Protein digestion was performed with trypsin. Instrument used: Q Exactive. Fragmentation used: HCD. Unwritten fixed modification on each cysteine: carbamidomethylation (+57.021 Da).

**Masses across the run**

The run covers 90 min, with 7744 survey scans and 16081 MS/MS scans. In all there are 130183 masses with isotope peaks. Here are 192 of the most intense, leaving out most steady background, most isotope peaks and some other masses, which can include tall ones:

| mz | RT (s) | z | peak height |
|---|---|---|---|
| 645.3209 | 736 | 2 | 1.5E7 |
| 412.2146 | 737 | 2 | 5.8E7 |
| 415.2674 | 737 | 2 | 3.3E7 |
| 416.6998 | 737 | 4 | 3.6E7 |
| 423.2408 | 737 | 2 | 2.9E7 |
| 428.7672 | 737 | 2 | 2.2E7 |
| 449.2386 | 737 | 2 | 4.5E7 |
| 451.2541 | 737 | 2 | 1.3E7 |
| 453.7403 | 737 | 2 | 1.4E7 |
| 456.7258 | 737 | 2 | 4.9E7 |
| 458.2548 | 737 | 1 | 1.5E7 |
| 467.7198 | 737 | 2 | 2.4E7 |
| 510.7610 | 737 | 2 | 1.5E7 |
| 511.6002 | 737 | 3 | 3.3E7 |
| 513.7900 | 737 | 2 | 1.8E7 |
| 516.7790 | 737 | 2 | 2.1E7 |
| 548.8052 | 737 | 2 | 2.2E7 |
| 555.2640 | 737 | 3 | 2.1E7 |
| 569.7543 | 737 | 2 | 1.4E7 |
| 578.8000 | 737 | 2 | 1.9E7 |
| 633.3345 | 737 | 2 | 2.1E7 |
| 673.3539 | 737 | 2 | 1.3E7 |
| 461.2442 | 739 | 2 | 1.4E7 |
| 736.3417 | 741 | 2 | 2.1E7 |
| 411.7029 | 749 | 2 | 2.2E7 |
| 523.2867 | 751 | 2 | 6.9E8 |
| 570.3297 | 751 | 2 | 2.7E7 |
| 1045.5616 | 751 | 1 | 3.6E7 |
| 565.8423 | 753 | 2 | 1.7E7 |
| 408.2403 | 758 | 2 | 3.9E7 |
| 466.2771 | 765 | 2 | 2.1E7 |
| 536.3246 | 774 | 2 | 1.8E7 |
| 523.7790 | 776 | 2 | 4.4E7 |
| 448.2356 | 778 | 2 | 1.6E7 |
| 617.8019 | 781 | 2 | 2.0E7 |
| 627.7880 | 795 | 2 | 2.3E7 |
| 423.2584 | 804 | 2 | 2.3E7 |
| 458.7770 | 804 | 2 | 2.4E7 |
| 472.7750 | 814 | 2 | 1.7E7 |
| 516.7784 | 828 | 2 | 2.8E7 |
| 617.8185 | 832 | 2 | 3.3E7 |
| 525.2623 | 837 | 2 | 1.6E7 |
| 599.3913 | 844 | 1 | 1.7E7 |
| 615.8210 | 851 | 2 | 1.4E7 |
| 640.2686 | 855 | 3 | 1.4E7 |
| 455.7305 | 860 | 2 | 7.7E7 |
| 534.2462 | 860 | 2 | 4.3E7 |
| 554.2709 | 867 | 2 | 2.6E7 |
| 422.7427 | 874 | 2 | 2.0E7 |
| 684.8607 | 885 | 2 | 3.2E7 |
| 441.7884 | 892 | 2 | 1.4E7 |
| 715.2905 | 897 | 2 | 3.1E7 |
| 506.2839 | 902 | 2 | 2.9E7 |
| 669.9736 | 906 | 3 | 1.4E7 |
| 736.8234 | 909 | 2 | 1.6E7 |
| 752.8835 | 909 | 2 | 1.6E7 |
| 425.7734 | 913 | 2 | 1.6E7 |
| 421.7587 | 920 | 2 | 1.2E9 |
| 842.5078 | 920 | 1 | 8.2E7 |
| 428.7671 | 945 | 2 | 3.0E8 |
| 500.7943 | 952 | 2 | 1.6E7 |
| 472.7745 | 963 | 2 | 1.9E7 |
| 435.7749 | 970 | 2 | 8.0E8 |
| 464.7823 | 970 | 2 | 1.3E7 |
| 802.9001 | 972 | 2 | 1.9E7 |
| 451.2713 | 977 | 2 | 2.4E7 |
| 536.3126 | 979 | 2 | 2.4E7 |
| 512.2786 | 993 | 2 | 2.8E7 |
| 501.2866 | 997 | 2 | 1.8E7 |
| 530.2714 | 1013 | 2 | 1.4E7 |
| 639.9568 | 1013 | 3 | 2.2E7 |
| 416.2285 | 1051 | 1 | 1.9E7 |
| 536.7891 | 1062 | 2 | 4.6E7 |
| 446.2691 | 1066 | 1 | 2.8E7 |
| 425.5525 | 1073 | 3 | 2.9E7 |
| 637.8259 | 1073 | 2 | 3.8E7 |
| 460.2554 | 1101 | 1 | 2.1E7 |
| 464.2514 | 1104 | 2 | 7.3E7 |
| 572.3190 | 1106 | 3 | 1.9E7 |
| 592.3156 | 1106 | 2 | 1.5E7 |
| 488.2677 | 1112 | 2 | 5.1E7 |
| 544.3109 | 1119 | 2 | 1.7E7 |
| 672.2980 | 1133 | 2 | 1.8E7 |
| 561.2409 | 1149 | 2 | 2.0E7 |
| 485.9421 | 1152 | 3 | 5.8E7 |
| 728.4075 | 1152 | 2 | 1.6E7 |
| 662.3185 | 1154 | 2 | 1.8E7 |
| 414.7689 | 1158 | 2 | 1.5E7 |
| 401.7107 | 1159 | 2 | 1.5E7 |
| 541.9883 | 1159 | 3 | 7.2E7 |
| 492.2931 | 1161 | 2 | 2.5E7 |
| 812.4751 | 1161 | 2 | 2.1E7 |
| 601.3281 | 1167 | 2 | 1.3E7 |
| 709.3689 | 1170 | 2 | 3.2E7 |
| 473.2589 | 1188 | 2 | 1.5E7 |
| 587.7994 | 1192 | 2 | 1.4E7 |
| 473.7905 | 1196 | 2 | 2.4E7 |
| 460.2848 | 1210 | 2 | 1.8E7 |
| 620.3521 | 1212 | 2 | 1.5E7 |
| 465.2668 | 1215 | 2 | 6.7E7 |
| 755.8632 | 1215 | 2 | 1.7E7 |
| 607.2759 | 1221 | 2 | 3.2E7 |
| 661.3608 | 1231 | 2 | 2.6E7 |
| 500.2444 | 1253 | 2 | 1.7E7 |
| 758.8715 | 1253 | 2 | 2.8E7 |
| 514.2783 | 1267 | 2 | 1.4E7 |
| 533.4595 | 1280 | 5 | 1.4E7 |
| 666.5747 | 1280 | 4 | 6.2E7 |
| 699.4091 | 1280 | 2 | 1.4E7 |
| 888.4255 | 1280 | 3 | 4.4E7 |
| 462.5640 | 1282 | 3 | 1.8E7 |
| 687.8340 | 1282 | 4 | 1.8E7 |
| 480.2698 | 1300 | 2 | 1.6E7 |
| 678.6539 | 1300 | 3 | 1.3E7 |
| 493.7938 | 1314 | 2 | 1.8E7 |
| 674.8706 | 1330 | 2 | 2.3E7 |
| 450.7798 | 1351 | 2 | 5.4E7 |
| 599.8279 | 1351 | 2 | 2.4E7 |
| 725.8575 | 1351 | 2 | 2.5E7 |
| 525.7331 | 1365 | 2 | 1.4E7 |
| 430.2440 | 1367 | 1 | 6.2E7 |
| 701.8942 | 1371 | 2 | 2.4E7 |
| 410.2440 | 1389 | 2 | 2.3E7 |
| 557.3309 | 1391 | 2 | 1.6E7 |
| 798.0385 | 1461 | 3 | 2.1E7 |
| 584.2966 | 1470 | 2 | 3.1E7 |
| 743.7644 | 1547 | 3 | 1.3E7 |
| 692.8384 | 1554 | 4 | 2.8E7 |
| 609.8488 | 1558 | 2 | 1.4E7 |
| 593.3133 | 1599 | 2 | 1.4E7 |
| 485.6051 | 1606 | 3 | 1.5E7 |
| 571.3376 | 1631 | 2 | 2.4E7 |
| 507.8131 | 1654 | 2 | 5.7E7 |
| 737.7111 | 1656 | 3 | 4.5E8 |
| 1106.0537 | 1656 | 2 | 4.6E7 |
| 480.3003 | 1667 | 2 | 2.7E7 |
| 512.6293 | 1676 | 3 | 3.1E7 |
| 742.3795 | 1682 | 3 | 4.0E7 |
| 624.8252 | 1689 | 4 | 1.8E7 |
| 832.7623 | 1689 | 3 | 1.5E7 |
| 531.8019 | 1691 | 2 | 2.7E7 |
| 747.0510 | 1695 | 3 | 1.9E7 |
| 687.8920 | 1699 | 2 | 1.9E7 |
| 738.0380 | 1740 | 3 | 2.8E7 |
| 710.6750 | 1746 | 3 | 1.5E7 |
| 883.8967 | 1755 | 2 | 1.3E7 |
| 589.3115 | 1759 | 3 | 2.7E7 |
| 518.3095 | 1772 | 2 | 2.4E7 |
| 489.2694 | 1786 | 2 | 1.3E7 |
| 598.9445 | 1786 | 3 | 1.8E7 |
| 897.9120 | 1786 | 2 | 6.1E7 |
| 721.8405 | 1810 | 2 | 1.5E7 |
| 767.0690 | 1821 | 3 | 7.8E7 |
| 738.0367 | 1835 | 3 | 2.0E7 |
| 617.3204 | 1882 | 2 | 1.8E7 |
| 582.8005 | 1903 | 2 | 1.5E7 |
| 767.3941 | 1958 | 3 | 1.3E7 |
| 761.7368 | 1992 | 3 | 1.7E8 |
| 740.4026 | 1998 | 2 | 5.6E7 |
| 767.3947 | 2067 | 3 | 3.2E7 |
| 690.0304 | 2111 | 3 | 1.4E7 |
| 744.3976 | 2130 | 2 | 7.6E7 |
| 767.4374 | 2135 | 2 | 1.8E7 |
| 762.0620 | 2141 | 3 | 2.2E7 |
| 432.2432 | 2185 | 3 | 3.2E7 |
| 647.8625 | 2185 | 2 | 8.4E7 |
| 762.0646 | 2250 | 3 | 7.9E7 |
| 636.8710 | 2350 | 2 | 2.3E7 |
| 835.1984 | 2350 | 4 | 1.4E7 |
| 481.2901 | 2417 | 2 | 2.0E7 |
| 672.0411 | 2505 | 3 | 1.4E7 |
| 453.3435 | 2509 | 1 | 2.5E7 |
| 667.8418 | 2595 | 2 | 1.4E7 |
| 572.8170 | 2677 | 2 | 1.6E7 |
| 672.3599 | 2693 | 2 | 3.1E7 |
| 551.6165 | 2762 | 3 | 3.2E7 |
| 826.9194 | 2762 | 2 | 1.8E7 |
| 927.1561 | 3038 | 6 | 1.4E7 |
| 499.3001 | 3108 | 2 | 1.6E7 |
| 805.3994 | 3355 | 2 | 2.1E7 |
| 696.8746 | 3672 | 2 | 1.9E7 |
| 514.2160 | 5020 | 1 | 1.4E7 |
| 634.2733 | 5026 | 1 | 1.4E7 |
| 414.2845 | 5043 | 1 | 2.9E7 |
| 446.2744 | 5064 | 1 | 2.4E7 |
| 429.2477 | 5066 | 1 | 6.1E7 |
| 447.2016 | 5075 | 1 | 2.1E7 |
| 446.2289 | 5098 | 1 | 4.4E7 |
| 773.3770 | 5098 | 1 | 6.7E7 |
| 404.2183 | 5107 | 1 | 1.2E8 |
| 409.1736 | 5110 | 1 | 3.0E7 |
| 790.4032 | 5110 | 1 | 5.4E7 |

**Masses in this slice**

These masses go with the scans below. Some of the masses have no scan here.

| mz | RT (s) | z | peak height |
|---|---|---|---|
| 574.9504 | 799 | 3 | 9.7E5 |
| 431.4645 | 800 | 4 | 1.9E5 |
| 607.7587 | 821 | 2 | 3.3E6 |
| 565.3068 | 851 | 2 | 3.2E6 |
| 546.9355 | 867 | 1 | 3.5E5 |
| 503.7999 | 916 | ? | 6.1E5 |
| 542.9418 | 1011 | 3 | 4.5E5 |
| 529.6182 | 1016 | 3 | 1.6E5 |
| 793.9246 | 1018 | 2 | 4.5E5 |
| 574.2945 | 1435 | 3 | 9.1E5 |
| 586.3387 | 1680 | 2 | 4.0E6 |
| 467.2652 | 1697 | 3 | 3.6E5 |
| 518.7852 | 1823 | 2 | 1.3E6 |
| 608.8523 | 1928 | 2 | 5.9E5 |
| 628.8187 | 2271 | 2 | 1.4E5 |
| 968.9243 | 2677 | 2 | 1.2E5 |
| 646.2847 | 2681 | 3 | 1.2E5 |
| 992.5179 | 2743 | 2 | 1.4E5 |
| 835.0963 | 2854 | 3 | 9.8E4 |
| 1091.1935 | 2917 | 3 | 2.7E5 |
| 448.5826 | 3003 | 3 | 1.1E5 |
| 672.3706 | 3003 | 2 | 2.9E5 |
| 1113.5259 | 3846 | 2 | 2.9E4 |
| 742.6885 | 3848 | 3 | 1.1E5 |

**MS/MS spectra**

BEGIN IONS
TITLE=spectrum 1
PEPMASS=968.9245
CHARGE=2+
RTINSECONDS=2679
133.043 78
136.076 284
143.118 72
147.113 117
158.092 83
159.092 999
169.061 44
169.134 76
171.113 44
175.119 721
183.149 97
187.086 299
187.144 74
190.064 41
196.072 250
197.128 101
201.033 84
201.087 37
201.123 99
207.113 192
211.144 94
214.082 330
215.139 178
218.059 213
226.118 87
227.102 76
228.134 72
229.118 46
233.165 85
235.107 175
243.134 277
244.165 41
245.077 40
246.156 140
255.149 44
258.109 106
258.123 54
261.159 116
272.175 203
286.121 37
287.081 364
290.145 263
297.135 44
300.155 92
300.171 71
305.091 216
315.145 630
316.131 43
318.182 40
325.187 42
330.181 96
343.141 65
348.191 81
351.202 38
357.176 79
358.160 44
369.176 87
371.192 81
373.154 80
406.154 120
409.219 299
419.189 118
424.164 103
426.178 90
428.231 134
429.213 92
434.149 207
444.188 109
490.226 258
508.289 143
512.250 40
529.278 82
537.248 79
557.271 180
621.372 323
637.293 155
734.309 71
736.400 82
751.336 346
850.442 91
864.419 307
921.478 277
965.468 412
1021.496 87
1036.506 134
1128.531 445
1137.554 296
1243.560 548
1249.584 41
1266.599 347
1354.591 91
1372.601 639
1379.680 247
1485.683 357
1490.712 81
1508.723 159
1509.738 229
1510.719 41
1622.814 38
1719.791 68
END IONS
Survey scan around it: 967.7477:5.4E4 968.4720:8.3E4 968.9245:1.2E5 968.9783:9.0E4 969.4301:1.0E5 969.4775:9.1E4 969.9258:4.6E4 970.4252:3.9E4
Proposed peptides:
1) GCSFLEDYTLNFAEDR [high]
Identified fragments:
- y1 +R, 175.12
- y2 +D, 290.15
- y3 +E, 419.19
- y4 +A, 490.23
- y5 +F, 637.29
- y6 +N, 751.34
- y7 +L, 864.42
- y8 +T, 965.47
- y9 +Y, 1128.53
- y10 +D, 1243.56
- y11 +E, 1372.60
- y12 +L, 1485.68
- y14 +SF, 1719.79
- b2 +GC, 218.06
- b3 +S, 305.09
- y1-NH3, 158.09
- y6-NH3, 734.31
- y11-H2O, 1354.59
- b3-H2O, 287.08
- b4-H2O, 434.15
- a2, 190.06
- internal SFL-H2O, 330.18
- internal SFL, 348.19
- internal LED, 358.16
- C(cam) immonium, 133.04
- Y immonium, 136.08

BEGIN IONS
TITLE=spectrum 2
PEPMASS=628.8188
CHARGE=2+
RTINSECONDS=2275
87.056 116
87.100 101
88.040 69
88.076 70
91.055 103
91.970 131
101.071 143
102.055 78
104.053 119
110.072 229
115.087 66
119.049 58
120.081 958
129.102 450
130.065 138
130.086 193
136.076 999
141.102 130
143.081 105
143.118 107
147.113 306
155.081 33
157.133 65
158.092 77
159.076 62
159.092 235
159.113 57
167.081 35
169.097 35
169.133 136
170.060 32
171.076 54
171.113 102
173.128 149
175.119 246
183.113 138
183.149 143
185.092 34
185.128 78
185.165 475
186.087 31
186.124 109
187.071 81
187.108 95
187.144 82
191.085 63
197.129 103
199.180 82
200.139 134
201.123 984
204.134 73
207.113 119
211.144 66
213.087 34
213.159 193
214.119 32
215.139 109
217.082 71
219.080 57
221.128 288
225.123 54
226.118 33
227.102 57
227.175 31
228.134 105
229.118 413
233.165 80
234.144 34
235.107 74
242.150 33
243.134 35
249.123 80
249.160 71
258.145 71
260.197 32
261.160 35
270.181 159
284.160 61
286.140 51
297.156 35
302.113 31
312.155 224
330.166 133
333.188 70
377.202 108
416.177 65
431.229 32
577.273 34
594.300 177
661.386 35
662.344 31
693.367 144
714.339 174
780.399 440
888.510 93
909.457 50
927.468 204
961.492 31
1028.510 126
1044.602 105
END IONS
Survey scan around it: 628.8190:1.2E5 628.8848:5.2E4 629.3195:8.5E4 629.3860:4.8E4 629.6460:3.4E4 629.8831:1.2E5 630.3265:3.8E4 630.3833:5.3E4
Proposed peptides:
1) DLTFSVNFGTR [high]
Identified fragments:
- y1 +R, 175.12
- y3 +GT, 333.19
- y5 +NF, 594.30
- y6 +V, 693.37
- y7 +S, 780.40
- y8 +F, 927.47
- y9 +T, 1028.51
- b2 +DL, 229.12
- b3 +T, 330.17
- y1-NH3, 158.09
- y5-NH3, 577.27
- y8-H2O, 909.46
- b3-H2O, 312.16
- a1, 88.04
- a2, 201.12
- N immonium, 87.06
- F immonium, 120.08

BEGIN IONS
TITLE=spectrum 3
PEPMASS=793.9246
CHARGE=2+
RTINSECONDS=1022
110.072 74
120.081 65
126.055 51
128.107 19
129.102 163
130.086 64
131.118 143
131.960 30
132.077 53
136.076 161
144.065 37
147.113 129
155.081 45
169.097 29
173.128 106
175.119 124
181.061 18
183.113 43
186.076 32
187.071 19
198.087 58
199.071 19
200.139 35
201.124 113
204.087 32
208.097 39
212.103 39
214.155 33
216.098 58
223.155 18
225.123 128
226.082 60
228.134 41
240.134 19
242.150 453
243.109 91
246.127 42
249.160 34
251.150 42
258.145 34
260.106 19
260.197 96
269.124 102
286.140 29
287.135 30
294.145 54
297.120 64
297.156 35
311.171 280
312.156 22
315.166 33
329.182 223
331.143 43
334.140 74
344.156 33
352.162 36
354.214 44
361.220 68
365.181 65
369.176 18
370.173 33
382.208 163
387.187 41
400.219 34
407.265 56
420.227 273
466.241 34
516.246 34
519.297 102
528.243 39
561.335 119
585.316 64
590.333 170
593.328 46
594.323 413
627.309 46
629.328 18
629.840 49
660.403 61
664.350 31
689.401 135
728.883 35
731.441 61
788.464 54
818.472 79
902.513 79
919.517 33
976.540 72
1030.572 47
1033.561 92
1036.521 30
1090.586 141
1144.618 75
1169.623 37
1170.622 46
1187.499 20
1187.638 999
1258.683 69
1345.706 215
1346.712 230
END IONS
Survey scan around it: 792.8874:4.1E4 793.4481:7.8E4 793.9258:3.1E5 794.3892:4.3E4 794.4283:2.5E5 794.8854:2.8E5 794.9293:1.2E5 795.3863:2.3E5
Proposed peptides:
1) IQSAPGGGTSAVSISVR [fairly high]
Identified fragments:
- y1 +R, 175.12
- y3 +SV, 361.22
- y5 +SI, 561.34
- y6 +V, 660.40
- y7 +A, 731.44
- y8 +S, 818.47
- y9 +T, 919.52
- y10 +G, 976.54
- y11 +G, 1033.56
- y12 +G, 1090.59
- y13 +P, 1187.64
- y13++, 594.32
- y14 +A, 1258.68
- y14++, 629.84
- y15 +S, 1345.71
- b2 +IQ, 242.15
- b3 +S, 329.18
- b4 +A, 400.22
- y13-H2O, 1169.62
- y13-NH3, 1170.62
- y13-H2O++, 585.32
- y15-H2O++, 664.35
- b2-NH3, 225.12
- b3-H2O, 311.17
- b3-NH3, 312.16
- b4-H2O, 382.21
- a2, 214.16
- internal PG, 155.08
- internal AP, 169.10
- internal SI-CO, 173.13
- internal SI-H2O, 183.11
- internal QS-H2O, 198.09
- internal SI, 201.12
- internal PGG, 212.10
- internal QS, 216.10
- internal SAV-H2O, 240.13
- internal SAV, 258.15
- internal PGGG, 269.12
- internal QSA, 287.14
- internal PGGGT, 370.17
- y15 M+1, 1346.71

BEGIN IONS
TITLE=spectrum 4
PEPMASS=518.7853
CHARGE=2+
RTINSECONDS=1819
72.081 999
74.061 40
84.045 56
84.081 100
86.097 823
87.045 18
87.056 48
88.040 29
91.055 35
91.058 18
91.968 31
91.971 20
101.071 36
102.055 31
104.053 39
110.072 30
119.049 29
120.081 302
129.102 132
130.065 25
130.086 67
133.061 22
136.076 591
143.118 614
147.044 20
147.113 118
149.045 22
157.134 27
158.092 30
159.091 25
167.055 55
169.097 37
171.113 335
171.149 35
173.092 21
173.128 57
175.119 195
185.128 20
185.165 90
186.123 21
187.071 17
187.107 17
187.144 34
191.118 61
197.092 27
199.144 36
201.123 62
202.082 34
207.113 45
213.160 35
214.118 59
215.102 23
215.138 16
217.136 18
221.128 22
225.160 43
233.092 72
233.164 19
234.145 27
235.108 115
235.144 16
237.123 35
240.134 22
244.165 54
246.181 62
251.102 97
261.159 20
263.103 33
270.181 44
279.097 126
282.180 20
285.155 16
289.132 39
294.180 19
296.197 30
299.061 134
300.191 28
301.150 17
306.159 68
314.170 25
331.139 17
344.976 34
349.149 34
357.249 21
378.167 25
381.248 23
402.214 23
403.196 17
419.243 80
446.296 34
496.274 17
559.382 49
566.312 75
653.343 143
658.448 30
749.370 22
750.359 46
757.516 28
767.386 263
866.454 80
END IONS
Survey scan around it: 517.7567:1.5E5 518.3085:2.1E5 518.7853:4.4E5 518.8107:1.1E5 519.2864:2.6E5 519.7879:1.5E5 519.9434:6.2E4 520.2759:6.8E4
Proposed peptides:
1) GLVNSFLMR [high]
Identified fragments:
- y1 +R, 175.12
- y2 +M, 306.16
- y3 +L, 419.24
- y4 +F, 566.31
- y5 +S, 653.34
- y6 +N, 767.39
- y7 +V, 866.45
- b2 +GL, 171.11
- b3 +V, 270.18
- y1-NH3, 158.09
- y2-NH3, 289.13
- y3-NH3, 402.21
- y6-H2O, 749.37
- y6-NH3, 750.36
- a2, 143.12
- internal LV-CO, 185.17
- internal VN-CO, 186.12
- internal NS, 202.08
- internal SF-CO, 207.11
- internal LV, 213.16
- internal VN, 214.12
- internal FL-CO, 233.16
- internal SF, 235.11
- internal FL, 261.16
- internal VNS, 301.15
- internal NSF-H2O, 331.14
- internal NSF, 349.15
- V immonium, 72.08
- L/I immonium, 86.10
- N immonium, 87.06
- M immonium, 104.05
- F immonium, 120.08

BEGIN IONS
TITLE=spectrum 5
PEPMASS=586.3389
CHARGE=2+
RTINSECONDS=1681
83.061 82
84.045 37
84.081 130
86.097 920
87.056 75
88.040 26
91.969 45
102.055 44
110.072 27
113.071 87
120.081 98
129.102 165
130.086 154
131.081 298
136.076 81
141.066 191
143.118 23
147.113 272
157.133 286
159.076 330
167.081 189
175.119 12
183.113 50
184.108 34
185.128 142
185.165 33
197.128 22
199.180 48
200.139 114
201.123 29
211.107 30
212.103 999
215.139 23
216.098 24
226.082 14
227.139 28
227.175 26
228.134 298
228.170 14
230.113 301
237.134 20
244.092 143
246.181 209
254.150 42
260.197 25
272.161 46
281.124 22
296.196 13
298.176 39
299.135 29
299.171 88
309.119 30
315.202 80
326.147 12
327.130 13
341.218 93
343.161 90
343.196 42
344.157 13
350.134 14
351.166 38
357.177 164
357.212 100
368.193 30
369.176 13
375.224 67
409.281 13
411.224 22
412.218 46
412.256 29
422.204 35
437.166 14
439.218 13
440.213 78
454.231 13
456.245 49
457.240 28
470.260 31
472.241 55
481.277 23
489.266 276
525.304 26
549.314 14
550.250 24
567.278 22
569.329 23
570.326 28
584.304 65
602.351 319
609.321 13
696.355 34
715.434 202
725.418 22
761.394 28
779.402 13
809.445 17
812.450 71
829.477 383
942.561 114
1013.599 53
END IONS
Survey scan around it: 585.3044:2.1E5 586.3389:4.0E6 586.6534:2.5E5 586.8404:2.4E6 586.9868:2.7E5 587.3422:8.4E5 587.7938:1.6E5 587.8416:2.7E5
Proposed peptides:
1) KAQEILNDIK [fairly high]
Identified fragments:
- y1 +K, 147.11
- y2 +I, 260.20
- y3 +D, 375.22
- y4 +N, 489.27
- y5 +L, 602.35
- y6 +I, 715.43
- b2 +KA, 200.14
- b4 +QE, 457.24
- b5 +I, 570.33
- y1-H2O, 129.10
- y1-NH3, 130.09
- y3-H2O, 357.21
- y4-NH3, 472.24
- b2-NH3, 183.11
- b4-NH3, 440.21
- internal ILN, 341.22
- internal LND, 343.16
- internal ILND, 456.25
- internal EILN, 470.26
- E-H2O immonium, 84.05
- K-NH3 immonium, 84.08
- L/I immonium, 86.10
- N immonium, 87.06
- D immonium, 88.04
- E immonium, 102.06

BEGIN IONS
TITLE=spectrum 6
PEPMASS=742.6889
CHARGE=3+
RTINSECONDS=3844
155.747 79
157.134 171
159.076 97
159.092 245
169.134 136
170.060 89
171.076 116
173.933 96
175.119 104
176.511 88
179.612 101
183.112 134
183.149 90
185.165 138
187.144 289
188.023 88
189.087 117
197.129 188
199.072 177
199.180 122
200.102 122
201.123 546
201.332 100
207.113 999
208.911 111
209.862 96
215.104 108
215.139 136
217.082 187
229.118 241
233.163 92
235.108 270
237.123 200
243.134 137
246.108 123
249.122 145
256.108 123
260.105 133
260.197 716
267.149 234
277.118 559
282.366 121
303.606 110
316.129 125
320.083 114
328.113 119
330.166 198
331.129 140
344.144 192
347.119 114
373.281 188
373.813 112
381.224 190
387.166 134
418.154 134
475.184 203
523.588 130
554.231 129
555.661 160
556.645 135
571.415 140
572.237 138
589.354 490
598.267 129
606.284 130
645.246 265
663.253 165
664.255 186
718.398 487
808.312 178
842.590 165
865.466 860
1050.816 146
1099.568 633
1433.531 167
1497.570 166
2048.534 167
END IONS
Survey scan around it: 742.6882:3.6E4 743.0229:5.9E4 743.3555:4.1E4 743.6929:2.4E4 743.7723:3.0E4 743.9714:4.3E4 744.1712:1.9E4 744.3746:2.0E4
Proposed peptides:
1) SGTCWAYSTLSFFESEILK [fairly high]
Identified fragments:
- y2 +LK, 260.20
- y3 +I, 373.28
- y3++, 187.14
- y5 +SE, 589.35
- y6 +E, 718.40
- y7 +F, 865.47
- y9 +SF, 1099.57
- b3 +SGT, 246.11
- b6 +CWA, 663.25
- b6-H2O, 645.25
- b7-H2O, 808.31
- internal SEI, 330.17
- internal CWA, 418.15
- W immonium, 159.09

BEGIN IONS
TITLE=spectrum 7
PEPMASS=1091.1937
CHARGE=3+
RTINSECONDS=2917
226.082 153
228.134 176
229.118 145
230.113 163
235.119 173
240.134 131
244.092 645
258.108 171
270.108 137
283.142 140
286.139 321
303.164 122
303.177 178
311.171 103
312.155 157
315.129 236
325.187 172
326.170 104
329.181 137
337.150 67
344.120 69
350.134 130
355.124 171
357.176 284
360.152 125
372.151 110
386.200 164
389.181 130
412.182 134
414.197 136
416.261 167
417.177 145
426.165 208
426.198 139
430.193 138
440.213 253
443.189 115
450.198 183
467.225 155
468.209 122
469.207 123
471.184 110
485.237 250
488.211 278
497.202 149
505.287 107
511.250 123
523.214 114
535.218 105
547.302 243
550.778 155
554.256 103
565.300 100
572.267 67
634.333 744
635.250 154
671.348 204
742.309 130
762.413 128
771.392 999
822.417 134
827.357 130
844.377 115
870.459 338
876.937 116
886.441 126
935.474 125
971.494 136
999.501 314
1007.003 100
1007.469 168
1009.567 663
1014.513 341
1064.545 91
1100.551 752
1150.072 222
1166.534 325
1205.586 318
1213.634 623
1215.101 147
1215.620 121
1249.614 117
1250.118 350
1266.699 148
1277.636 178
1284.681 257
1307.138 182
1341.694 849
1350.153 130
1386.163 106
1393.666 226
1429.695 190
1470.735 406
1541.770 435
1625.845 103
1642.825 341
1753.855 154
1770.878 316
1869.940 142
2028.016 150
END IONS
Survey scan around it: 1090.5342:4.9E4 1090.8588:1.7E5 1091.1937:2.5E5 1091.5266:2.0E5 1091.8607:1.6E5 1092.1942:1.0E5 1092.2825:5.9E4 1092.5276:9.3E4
Proposed peptides:
1) GLDQASSNAQDGVSAVQTAEGALTEVHSMLQR via the M+1 peak [fairly high]
Identified fragments:
- y2 +QR, 303.18
- y3 +L, 416.26
- y4 +M, 547.30
- y5 +S, 634.33
- y6 +H, 771.39
- y6++, 386.20
- y7 +V, 870.46
- y8 +E, 999.50
- y9 +T, 1100.55
- y9++, 550.78
- y10 +L, 1213.63
- y11 +A, 1284.68
- y12 +G, 1341.69
- y12++, 671.35
- y13 +E, 1470.74
- y14 +A, 1541.77
- y15 +T, 1642.83
- y16 +Q, 1770.88
- y17 +V, 1869.94
- y17++, 935.47
- y19 +SA, 2028.02
- y19++, 1014.51
- y22++ +DGV, 1150.07
- y24++ +AQ, 1249.61
- y26++ +SN, 1350.15
- y27++ +S, 1393.67
- b3 +GLD, 286.14
- b4 +Q, 414.20
- b5 +A, 485.24
- b6 +S, 572.27
- b9 +SNA, 844.38
- y16-NH3, 1753.86
- y16-H2O++, 876.94
- y23-NH3++, 1205.59
- b5-H2O, 467.23
- b5-NH3, 468.21
- b6-H2O, 554.26
- b9-NH3, 827.36
- internal VQ, 228.13
- internal LD, 229.12
- internal QT, 230.11
- internal DQ, 244.09
- internal AEG, 258.11
- internal VQT-H2O, 311.17
- internal DQA, 315.13
- internal VQT, 329.18
- internal LDQ, 357.18
- internal ASSN, 360.15
- internal AQDG, 372.15
- internal QTAE, 430.19
- y24++ M+1, 1250.12

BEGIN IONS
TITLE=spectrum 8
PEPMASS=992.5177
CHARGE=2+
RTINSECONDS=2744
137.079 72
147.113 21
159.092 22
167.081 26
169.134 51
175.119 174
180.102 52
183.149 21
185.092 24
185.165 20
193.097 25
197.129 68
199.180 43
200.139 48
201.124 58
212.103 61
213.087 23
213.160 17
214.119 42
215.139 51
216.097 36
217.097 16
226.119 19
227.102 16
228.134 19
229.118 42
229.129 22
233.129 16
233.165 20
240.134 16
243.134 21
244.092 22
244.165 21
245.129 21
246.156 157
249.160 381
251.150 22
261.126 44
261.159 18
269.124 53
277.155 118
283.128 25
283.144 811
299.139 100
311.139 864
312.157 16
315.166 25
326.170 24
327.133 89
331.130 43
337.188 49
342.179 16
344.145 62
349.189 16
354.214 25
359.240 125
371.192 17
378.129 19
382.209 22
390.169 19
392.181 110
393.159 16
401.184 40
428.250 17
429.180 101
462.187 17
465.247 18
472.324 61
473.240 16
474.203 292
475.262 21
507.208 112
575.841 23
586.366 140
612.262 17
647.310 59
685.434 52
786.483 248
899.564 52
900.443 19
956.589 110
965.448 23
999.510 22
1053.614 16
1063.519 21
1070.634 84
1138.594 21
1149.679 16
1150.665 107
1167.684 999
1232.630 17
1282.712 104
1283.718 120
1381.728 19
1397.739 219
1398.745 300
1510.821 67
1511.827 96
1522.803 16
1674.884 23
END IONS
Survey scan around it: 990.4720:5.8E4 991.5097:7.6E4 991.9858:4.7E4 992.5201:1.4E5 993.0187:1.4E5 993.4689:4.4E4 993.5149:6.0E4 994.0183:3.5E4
Proposed peptides:
1) FYYIDDPNGLTVNIIAR [high]
Identified fragments:
- y1 +R, 175.12
- y2 +A, 246.16
- y3 +I, 359.24
- y4 +I, 472.32
- y5 +N, 586.37
- y6 +V, 685.43
- y7 +T, 786.48
- y8 +L, 899.56
- y9 +G, 956.59
- y10 +N, 1070.63
- y11 +P, 1167.68
- y12 +D, 1282.71
- y13 +D, 1397.74
- y14 +I, 1510.82
- b2 +FY, 311.14
- b3 +Y, 474.20
- y2-NH3, 229.13
- y10-NH3, 1053.61
- y11-H2O, 1149.68
- y11-NH3, 1150.67
- a2, 283.14
- internal DP-CO, 185.09
- internal LT-H2O, 197.13
- internal NI-CO, 200.14
- internal TV, 201.12
- internal PN, 212.10
- internal DP, 213.09
- internal VN, 214.12
- internal LT, 215.14
- internal NI, 228.13
- internal ID, 229.12
- internal YI-CO, 249.16
- internal PNG, 269.12
- internal YI, 277.16
- internal YY-CO, 299.14
- internal TVN, 315.17
- internal YY, 327.13
- internal IDD, 344.15
- internal PNGL, 382.21
- internal YID, 392.18
- internal LTVN, 428.25
- internal YIDD, 507.21
- y12 M+1, 1283.72
- y13 M+1, 1398.75
- y14 M+1, 1511.83

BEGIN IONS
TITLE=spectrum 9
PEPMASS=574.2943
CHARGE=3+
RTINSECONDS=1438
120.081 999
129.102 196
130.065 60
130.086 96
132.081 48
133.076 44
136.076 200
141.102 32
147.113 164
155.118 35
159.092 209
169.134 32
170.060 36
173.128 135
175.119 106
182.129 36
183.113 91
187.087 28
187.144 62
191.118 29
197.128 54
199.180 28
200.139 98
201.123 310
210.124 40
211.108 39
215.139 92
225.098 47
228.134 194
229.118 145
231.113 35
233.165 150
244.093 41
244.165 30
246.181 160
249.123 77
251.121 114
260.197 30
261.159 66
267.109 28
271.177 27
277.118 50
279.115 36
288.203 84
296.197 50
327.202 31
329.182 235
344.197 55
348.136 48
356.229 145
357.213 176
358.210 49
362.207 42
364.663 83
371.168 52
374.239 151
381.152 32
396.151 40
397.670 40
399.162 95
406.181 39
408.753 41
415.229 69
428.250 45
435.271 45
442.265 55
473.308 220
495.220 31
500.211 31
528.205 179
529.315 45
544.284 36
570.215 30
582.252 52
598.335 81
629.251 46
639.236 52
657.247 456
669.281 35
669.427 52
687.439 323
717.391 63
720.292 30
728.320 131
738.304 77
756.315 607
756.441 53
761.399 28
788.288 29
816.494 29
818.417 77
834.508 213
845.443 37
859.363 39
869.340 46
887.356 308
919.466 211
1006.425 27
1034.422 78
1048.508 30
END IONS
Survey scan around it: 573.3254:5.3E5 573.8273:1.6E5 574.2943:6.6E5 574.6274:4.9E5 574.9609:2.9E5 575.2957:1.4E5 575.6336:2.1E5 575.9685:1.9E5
Proposed peptides:
1) SSSHEEVMFLTVQVK [high]
Identified fragments:
- y1 +K, 147.11
- y2 +V, 246.18
- y3 +Q, 374.24
- y4 +V, 473.31
- y6 +LT, 687.44
- y7 +F, 834.51
- b4, 399.16
- b5 +E, 528.21
- b6 +E, 657.25
- b7 +V, 756.32
- b8 +M, 887.36
- b9 +F, 1034.42
- y1-H2O, 129.10
- y1-NH3, 130.09
- y3-H2O, 356.23
- y3-NH3, 357.21
- y6-H2O, 669.43
- y7-H2O, 816.49
- y7-H2O++, 408.75
- b3-H2O, 244.09
- b4-H2O, 381.15
- b6-H2O, 639.24
- b7-H2O, 738.30
- b8-H2O, 869.34
- a4, 371.17
- a5, 500.21
- a6, 629.25
- a7, 728.32
- a8, 859.36
- a9, 1006.43
- internal TV-CO, 173.13
- internal TV-H2O, 183.11
- internal LT-CO, 187.14
- internal LT-H2O, 197.13
- internal VQ-CO, 200.14
- internal TV, 201.12
- internal EV-H2O, 211.11
- internal LT, 215.14
- internal SH, 225.10
- internal VQ, 228.13
- internal EV, 229.12
- internal FL-CO, 233.17
- internal MF-CO, 251.12
- internal FL, 261.16
- internal HE, 267.11
- internal MF, 279.12
- internal VQV, 327.20
- internal TVQ, 329.18
- internal FLT-H2O, 344.20
- internal FLT, 362.21
- internal HEE, 396.15
- internal TVQV, 428.25
- internal LTVQ, 442.27
- internal HEEV, 495.22
- F immonium, 120.08

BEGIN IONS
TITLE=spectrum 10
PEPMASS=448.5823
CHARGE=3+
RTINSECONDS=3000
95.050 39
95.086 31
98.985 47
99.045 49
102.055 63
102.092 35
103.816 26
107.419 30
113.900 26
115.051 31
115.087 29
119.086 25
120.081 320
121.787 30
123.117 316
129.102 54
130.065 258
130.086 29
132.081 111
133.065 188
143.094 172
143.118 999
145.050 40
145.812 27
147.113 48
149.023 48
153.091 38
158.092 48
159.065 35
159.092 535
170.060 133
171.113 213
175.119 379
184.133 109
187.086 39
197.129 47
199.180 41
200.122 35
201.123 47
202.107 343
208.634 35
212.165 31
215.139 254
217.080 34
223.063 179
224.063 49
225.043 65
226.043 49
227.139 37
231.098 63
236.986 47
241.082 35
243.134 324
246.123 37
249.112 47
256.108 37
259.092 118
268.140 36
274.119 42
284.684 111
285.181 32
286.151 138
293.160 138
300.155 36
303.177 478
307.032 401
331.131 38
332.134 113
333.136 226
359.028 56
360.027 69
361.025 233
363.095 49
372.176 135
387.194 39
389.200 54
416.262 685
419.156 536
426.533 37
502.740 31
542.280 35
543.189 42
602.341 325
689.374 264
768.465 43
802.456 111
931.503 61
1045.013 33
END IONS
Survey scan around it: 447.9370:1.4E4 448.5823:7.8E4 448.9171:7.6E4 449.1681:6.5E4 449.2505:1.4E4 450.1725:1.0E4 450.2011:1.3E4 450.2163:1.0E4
Proposed peptides:
1) GLLEELSWLQR [high]
Identified fragments:
- y1 +R, 175.12
- y2 +Q, 303.18
- y3 +L, 416.26
- y3++, 208.63
- y4 +W, 602.34
- y5 +S, 689.37
- y6 +L, 802.46
- y7 +E, 931.50
- b2 +GL, 171.11
- b5 +LEE, 542.28
- y1-NH3, 158.09
- y2-NH3, 286.15
- y3-NH3++, 200.12
- y4-NH3++, 293.16
- a2, 143.12
- internal LS, 201.12
- internal LE-CO, 215.14
- internal EE-CO, 231.10
- internal EE-H2O, 241.08
- internal LE, 243.13
- internal SW-CO, 246.12
- internal SW-H2O, 256.11
- internal EE, 259.09
- internal SW, 274.12
- internal LEE, 372.18
- E immonium, 102.06
- W immonium, 159.09

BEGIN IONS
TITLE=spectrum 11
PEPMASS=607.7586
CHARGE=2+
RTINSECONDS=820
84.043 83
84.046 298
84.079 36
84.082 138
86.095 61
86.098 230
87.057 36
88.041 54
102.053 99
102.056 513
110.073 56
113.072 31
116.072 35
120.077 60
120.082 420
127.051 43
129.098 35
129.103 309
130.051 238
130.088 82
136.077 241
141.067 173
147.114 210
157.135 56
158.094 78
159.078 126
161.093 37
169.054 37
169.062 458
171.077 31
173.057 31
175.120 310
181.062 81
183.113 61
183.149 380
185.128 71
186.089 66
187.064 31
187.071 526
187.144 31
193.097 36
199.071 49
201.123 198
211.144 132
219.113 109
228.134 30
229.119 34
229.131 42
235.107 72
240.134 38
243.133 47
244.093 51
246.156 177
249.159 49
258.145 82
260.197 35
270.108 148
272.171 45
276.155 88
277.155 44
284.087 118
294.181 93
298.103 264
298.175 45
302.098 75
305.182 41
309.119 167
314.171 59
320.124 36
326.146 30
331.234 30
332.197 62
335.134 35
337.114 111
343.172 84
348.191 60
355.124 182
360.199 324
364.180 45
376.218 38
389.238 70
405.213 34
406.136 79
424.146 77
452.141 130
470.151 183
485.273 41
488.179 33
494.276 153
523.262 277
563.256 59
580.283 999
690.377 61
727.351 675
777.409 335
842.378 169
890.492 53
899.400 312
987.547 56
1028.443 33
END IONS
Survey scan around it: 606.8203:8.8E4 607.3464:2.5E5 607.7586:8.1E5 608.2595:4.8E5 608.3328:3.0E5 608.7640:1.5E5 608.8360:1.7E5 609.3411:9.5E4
Proposed peptides:
1) EGEGDFGYNAR [high]
Identified fragments:
- y1 +R, 175.12
- y2 +A, 246.16
- y3 +N, 360.20
- y4 +Y, 523.26
- y5 +G, 580.28
- y6 +F, 727.35
- y6++, 364.18
- y7 +D, 842.38
- y8 +G, 899.40
- y9 +E, 1028.44
- b2 +EG, 187.07
- y1-NH3, 158.09
- y2-NH3, 229.13
- y3-NH3, 343.17
- y5-NH3, 563.26
- b2-H2O, 169.06
- b3-H2O, 298.10
- b4-H2O, 355.12
- b5-H2O, 470.15
- a1, 102.06
- a2, 159.08
- internal GD, 173.06
- internal NA, 186.09
- internal GEG, 244.09
- internal EGD-H2O, 284.09
- internal EGD, 302.10
- internal GDF, 320.12
- internal GYN, 335.13
- E-H2O immonium, 84.04
- N immonium, 87.06
- D immonium, 88.04
- F immonium, 120.08
- Y immonium, 136.08

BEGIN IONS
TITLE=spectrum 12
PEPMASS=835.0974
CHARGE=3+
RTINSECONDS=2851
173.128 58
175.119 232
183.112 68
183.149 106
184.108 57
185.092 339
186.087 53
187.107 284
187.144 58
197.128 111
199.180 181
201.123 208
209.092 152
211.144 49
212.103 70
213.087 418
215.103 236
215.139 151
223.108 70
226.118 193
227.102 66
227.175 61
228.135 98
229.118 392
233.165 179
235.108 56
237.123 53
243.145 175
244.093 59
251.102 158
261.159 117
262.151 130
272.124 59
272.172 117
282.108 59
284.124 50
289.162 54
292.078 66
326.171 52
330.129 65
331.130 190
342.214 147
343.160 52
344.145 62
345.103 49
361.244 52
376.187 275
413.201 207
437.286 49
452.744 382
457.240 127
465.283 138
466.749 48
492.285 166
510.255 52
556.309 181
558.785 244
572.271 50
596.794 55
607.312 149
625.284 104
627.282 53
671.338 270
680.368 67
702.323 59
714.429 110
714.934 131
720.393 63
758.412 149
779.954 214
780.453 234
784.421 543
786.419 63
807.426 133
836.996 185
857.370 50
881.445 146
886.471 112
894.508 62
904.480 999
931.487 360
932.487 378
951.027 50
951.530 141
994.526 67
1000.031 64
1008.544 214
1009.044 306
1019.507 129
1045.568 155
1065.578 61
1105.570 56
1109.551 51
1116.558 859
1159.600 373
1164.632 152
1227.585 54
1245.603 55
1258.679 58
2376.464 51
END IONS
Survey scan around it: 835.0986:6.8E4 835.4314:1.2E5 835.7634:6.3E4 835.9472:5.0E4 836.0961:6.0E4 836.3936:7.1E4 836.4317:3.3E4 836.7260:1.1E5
Proposed peptides:
1) NKVDVDLFIDVEPDPSLDMTLK [high]
Identified fragments:
- y3 +TLK, 361.24
- y4 +M, 492.29
- y5 +D, 607.31
- y6 +L, 720.39
- y7 +S, 807.43
- y8 +P, 904.48
- y8++, 452.74
- y9 +D, 1019.51
- y9++, 510.26
- y10 +P, 1116.56
- y10++, 558.79
- y11 +E, 1245.60
- b2 +NK, 243.15
- b3 +V, 342.21
- b4 +D, 457.24
- b5 +V, 556.31
- b6 +D, 671.34
- b7 +L, 784.42
- b8 +F, 931.49
- b10 +ID, 1159.60
- y8-H2O, 886.47
- y11-H2O, 1227.59
- b2-NH3, 226.12
- internal VEP, 326.17
- internal DVD, 330.13
- internal DVE, 344.15
- internal DLF, 376.19
- internal DPSL, 413.20
- internal PDPSLD, 625.28
- b8 M+1, 932.49

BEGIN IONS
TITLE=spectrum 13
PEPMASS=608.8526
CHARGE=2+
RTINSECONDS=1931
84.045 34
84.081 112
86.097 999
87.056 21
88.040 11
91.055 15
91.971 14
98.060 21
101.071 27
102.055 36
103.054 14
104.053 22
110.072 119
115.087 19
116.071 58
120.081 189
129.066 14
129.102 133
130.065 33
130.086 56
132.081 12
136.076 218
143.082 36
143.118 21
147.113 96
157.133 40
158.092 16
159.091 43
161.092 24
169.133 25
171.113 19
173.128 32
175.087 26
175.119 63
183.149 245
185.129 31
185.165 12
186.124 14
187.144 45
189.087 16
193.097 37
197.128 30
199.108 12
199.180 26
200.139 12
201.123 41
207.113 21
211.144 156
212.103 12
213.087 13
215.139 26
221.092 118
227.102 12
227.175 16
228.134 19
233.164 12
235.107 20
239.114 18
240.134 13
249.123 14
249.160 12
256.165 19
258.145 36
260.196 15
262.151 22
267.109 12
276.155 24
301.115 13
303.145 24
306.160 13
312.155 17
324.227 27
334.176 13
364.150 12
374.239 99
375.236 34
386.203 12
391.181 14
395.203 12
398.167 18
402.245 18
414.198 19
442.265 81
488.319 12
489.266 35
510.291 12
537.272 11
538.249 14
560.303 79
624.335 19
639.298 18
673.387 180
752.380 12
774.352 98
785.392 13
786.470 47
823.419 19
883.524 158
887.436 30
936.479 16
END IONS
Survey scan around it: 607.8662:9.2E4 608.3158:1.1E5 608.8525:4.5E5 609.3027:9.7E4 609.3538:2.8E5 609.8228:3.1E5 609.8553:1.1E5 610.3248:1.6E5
Proposed peptides:
1) YGIPIIADGGIK [high]
Identified fragments:
- y1 +K, 147.11
- y2 +I, 260.20
- y4 +GG, 374.24
- y5 +D, 489.27
- y6 +A, 560.30
- y7 +I, 673.39
- y8 +I, 786.47
- y9 +P, 883.52
- y9++, 442.27
- b2 +YG, 221.09
- b3 +I, 334.18
- y1-H2O, 129.10
- y1-NH3, 130.09
- a2, 193.10
- internal GI-CO, 143.12
- internal IA-CO, 157.13
- internal GI, 171.11
- internal IP-CO, 183.15
- internal IA, 185.13
- internal II-CO, 199.18
- internal IP, 211.14
- internal II, 227.18
- internal GGI, 228.13
- internal ADGG, 301.12
- internal IPI, 324.23
- internal PIIAD, 510.29
- K-NH3 immonium, 84.08
- L/I immonium, 86.10
- D immonium, 88.04
- Y immonium, 136.08

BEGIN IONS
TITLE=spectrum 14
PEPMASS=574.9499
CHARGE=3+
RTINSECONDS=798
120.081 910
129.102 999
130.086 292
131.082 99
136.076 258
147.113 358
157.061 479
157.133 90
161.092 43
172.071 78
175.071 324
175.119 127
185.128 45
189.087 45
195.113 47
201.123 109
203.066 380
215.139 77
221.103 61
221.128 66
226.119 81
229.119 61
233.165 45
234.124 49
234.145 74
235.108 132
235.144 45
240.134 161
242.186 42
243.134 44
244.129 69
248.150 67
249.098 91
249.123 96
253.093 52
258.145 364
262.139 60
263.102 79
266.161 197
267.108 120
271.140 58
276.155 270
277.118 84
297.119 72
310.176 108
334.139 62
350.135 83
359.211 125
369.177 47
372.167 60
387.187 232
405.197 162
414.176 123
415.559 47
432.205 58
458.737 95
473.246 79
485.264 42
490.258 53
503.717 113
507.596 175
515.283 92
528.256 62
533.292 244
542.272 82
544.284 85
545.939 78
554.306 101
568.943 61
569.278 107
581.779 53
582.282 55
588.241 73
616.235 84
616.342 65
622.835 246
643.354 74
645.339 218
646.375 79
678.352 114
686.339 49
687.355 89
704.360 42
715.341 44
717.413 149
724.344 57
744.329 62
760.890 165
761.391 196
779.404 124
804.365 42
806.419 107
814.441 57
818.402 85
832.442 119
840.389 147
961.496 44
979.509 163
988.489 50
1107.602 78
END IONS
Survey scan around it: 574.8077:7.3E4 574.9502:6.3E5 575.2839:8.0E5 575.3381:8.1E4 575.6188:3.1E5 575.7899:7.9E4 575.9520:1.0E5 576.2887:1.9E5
Proposed peptides:
1) SDFEHKFDAIKEEK [high]
Identified fragments:
- y1 +K, 147.11
- y2 +E, 276.16
- y3 +E, 405.20
- y4 +K, 533.29
- y5 +I, 646.38
- y6 +A, 717.41
- y6++, 359.21
- y7 +D, 832.44
- y8 +F, 979.51
- y8++, 490.26
- y9 +K, 1107.60
- y9++, 554.31
- y10++ +H, 622.84
- y11++ +E, 687.36
- y12++ +F, 760.89
- y12+++, 507.60
- y13++ +D, 818.40
- y13+++, 545.94
- b2 +SD, 203.07
- b3 +F, 350.14
- b5 +EH, 616.24
- b6 +K, 744.33
- b8++ +FD, 503.72
- b12++, 724.34
- y1-H2O, 129.10
- y1-NH3, 130.09
- y2-H2O, 258.15
- y3-H2O, 387.19
- y4-H2O, 515.28
- y8-H2O, 961.50
- y11-H2O++, 678.35
- b12-H2O++, 715.34
- a2, 175.07
- a5, 588.24
- precursor-H2O+++, 568.94
- precursor-NH3+++, 569.28
- internal AI-CO, 157.13
- internal AI, 185.13
- internal DF-CO, 235.11
- internal IK, 242.19
- internal EH-H2O, 249.10
- internal FE-CO, 249.12
- internal DF, 263.10
- internal HK, 266.16
- internal EH, 267.11
- internal FE, 277.12
- internal FDA, 334.14
- internal FEH, 414.18
- internal HKFD, 528.26
- internal FEHK, 542.27
- F immonium, 120.08
- y12++ M+1, 761.39

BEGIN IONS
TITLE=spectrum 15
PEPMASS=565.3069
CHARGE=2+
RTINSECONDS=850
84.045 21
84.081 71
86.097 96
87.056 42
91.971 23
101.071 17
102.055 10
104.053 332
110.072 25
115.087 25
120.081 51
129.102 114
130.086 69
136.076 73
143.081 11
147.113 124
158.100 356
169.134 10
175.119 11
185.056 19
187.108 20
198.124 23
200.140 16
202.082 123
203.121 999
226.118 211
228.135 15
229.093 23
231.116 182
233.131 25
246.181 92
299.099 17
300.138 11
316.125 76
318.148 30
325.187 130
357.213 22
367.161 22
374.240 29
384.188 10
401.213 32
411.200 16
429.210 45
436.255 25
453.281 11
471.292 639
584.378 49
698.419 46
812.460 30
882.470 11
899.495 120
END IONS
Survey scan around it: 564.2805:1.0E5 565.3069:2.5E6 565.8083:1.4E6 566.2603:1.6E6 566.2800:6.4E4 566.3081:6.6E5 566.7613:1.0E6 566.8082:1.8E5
Proposed peptides:
1) MVSNNIPQVK [high]
Identified fragments:
- y1 +K, 147.11
- y2 +V, 246.18
- y3 +Q, 374.24
- y4 +P, 471.29
- y5 +I, 584.38
- y6 +N, 698.42
- y7 +N, 812.46
- y8 +S, 899.50
- b2 +MV, 231.12
- b3 +S, 318.15
- y1-H2O, 129.10
- y1-NH3, 130.09
- y3-NH3, 357.21
- y4-H2O, 453.28
- y8-NH3, 882.47
- b3-H2O, 300.14
- a2, 203.12
- internal VS, 187.11
- internal PQ-CO, 198.12
- internal NI-CO, 200.14
- internal SN, 202.08
- internal PQ, 226.12
- internal NI, 228.14
- internal NN, 229.09
- internal SNN, 316.13
- internal NIP, 325.19
- internal SNNI, 429.21
- Q-NH3 immonium, 84.05
- K-NH3 immonium, 84.08
- L/I immonium, 86.10
- N immonium, 87.06
- Q immonium, 101.07
- M immonium, 104.05

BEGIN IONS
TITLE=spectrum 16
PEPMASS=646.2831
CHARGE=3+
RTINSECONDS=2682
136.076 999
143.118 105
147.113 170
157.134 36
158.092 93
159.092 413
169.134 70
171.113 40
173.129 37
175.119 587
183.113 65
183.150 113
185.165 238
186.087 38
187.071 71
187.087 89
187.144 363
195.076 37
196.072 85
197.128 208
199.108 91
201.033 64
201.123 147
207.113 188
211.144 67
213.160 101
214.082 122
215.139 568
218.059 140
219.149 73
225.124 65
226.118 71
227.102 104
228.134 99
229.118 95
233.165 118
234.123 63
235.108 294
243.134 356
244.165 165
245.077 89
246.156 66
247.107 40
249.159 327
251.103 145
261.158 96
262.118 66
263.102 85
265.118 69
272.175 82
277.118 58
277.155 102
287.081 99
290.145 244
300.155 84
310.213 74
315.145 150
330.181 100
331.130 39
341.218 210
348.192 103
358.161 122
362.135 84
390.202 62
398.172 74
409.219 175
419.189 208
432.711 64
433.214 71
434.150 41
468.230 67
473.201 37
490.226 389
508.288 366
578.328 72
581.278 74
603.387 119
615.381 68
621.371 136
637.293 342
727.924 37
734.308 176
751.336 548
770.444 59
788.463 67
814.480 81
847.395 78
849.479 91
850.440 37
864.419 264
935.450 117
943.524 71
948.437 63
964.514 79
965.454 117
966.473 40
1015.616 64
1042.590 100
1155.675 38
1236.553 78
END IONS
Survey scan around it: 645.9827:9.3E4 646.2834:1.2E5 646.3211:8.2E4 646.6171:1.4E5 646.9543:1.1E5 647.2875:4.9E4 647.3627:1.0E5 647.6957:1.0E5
The same neutral mass as scan 1, at another charge and at about the same time. Shared peaks include that scan's b2, y1, y2, y3, y4, y5, y6 and y7.
Proposed peptides:
1) GCSFLEDYTLNFAEDR [high]
Identified fragments:
- y1 +R, 175.12
- y2 +D, 290.15
- y3 +E, 419.19
- y4 +A, 490.23
- y5 +F, 637.29
- y6 +N, 751.34
- y7 +L, 864.42
- y7++, 432.71
- b2 +GC, 218.06
- y1-NH3, 158.09
- y4-NH3, 473.20
- y6-NH3, 734.31
- y7-NH3, 847.40
- y8-NH3, 948.44
- b3-H2O, 287.08
- b4-H2O, 434.15
- internal SFL-H2O, 330.18
- internal SFL, 348.19
- internal LED, 358.16
- internal FLE, 390.20
- Y immonium, 136.08

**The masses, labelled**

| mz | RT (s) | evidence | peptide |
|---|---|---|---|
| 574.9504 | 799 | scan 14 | SDFEHKFDAIKEEK |
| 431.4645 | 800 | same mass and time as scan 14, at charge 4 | SDFEHKFDAIKEEK |
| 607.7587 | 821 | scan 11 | EGEGDFGYNAR |
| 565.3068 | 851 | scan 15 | MVSNNIPQVK |
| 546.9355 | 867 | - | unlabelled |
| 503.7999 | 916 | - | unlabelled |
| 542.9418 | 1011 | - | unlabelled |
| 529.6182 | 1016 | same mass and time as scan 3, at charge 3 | IQSAPGGGTSAVSISVR |
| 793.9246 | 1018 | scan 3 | IQSAPGGGTSAVSISVR |
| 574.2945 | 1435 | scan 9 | SSSHEEVMFLTVQVK |
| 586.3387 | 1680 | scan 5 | KAQEILNDIK |
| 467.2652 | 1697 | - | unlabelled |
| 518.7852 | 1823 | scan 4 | GLVNSFLMR |
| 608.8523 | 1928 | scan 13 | YGIPIIADGGIK |
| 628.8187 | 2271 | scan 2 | DLTFSVNFGTR |
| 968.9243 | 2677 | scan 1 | GCSFLEDYTLNFAEDR |
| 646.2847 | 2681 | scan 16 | GCSFLEDYTLNFAEDR |
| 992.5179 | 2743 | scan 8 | FYYIDDPNGLTVNIIAR |
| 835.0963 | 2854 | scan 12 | NKVDVDLFIDVEPDPSLDMTLK |
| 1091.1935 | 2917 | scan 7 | GLDQASSNAQDGVSAVQTAEGALTEVHSMLQR via the M+1 peak |
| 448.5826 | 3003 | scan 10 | GLLEELSWLQR |
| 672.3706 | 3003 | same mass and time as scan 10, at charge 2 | GLLEELSWLQR |
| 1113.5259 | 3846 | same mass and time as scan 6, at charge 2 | SGTCWAYSTLSFFESEILK |
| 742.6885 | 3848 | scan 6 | SGTCWAYSTLSFFESEILK |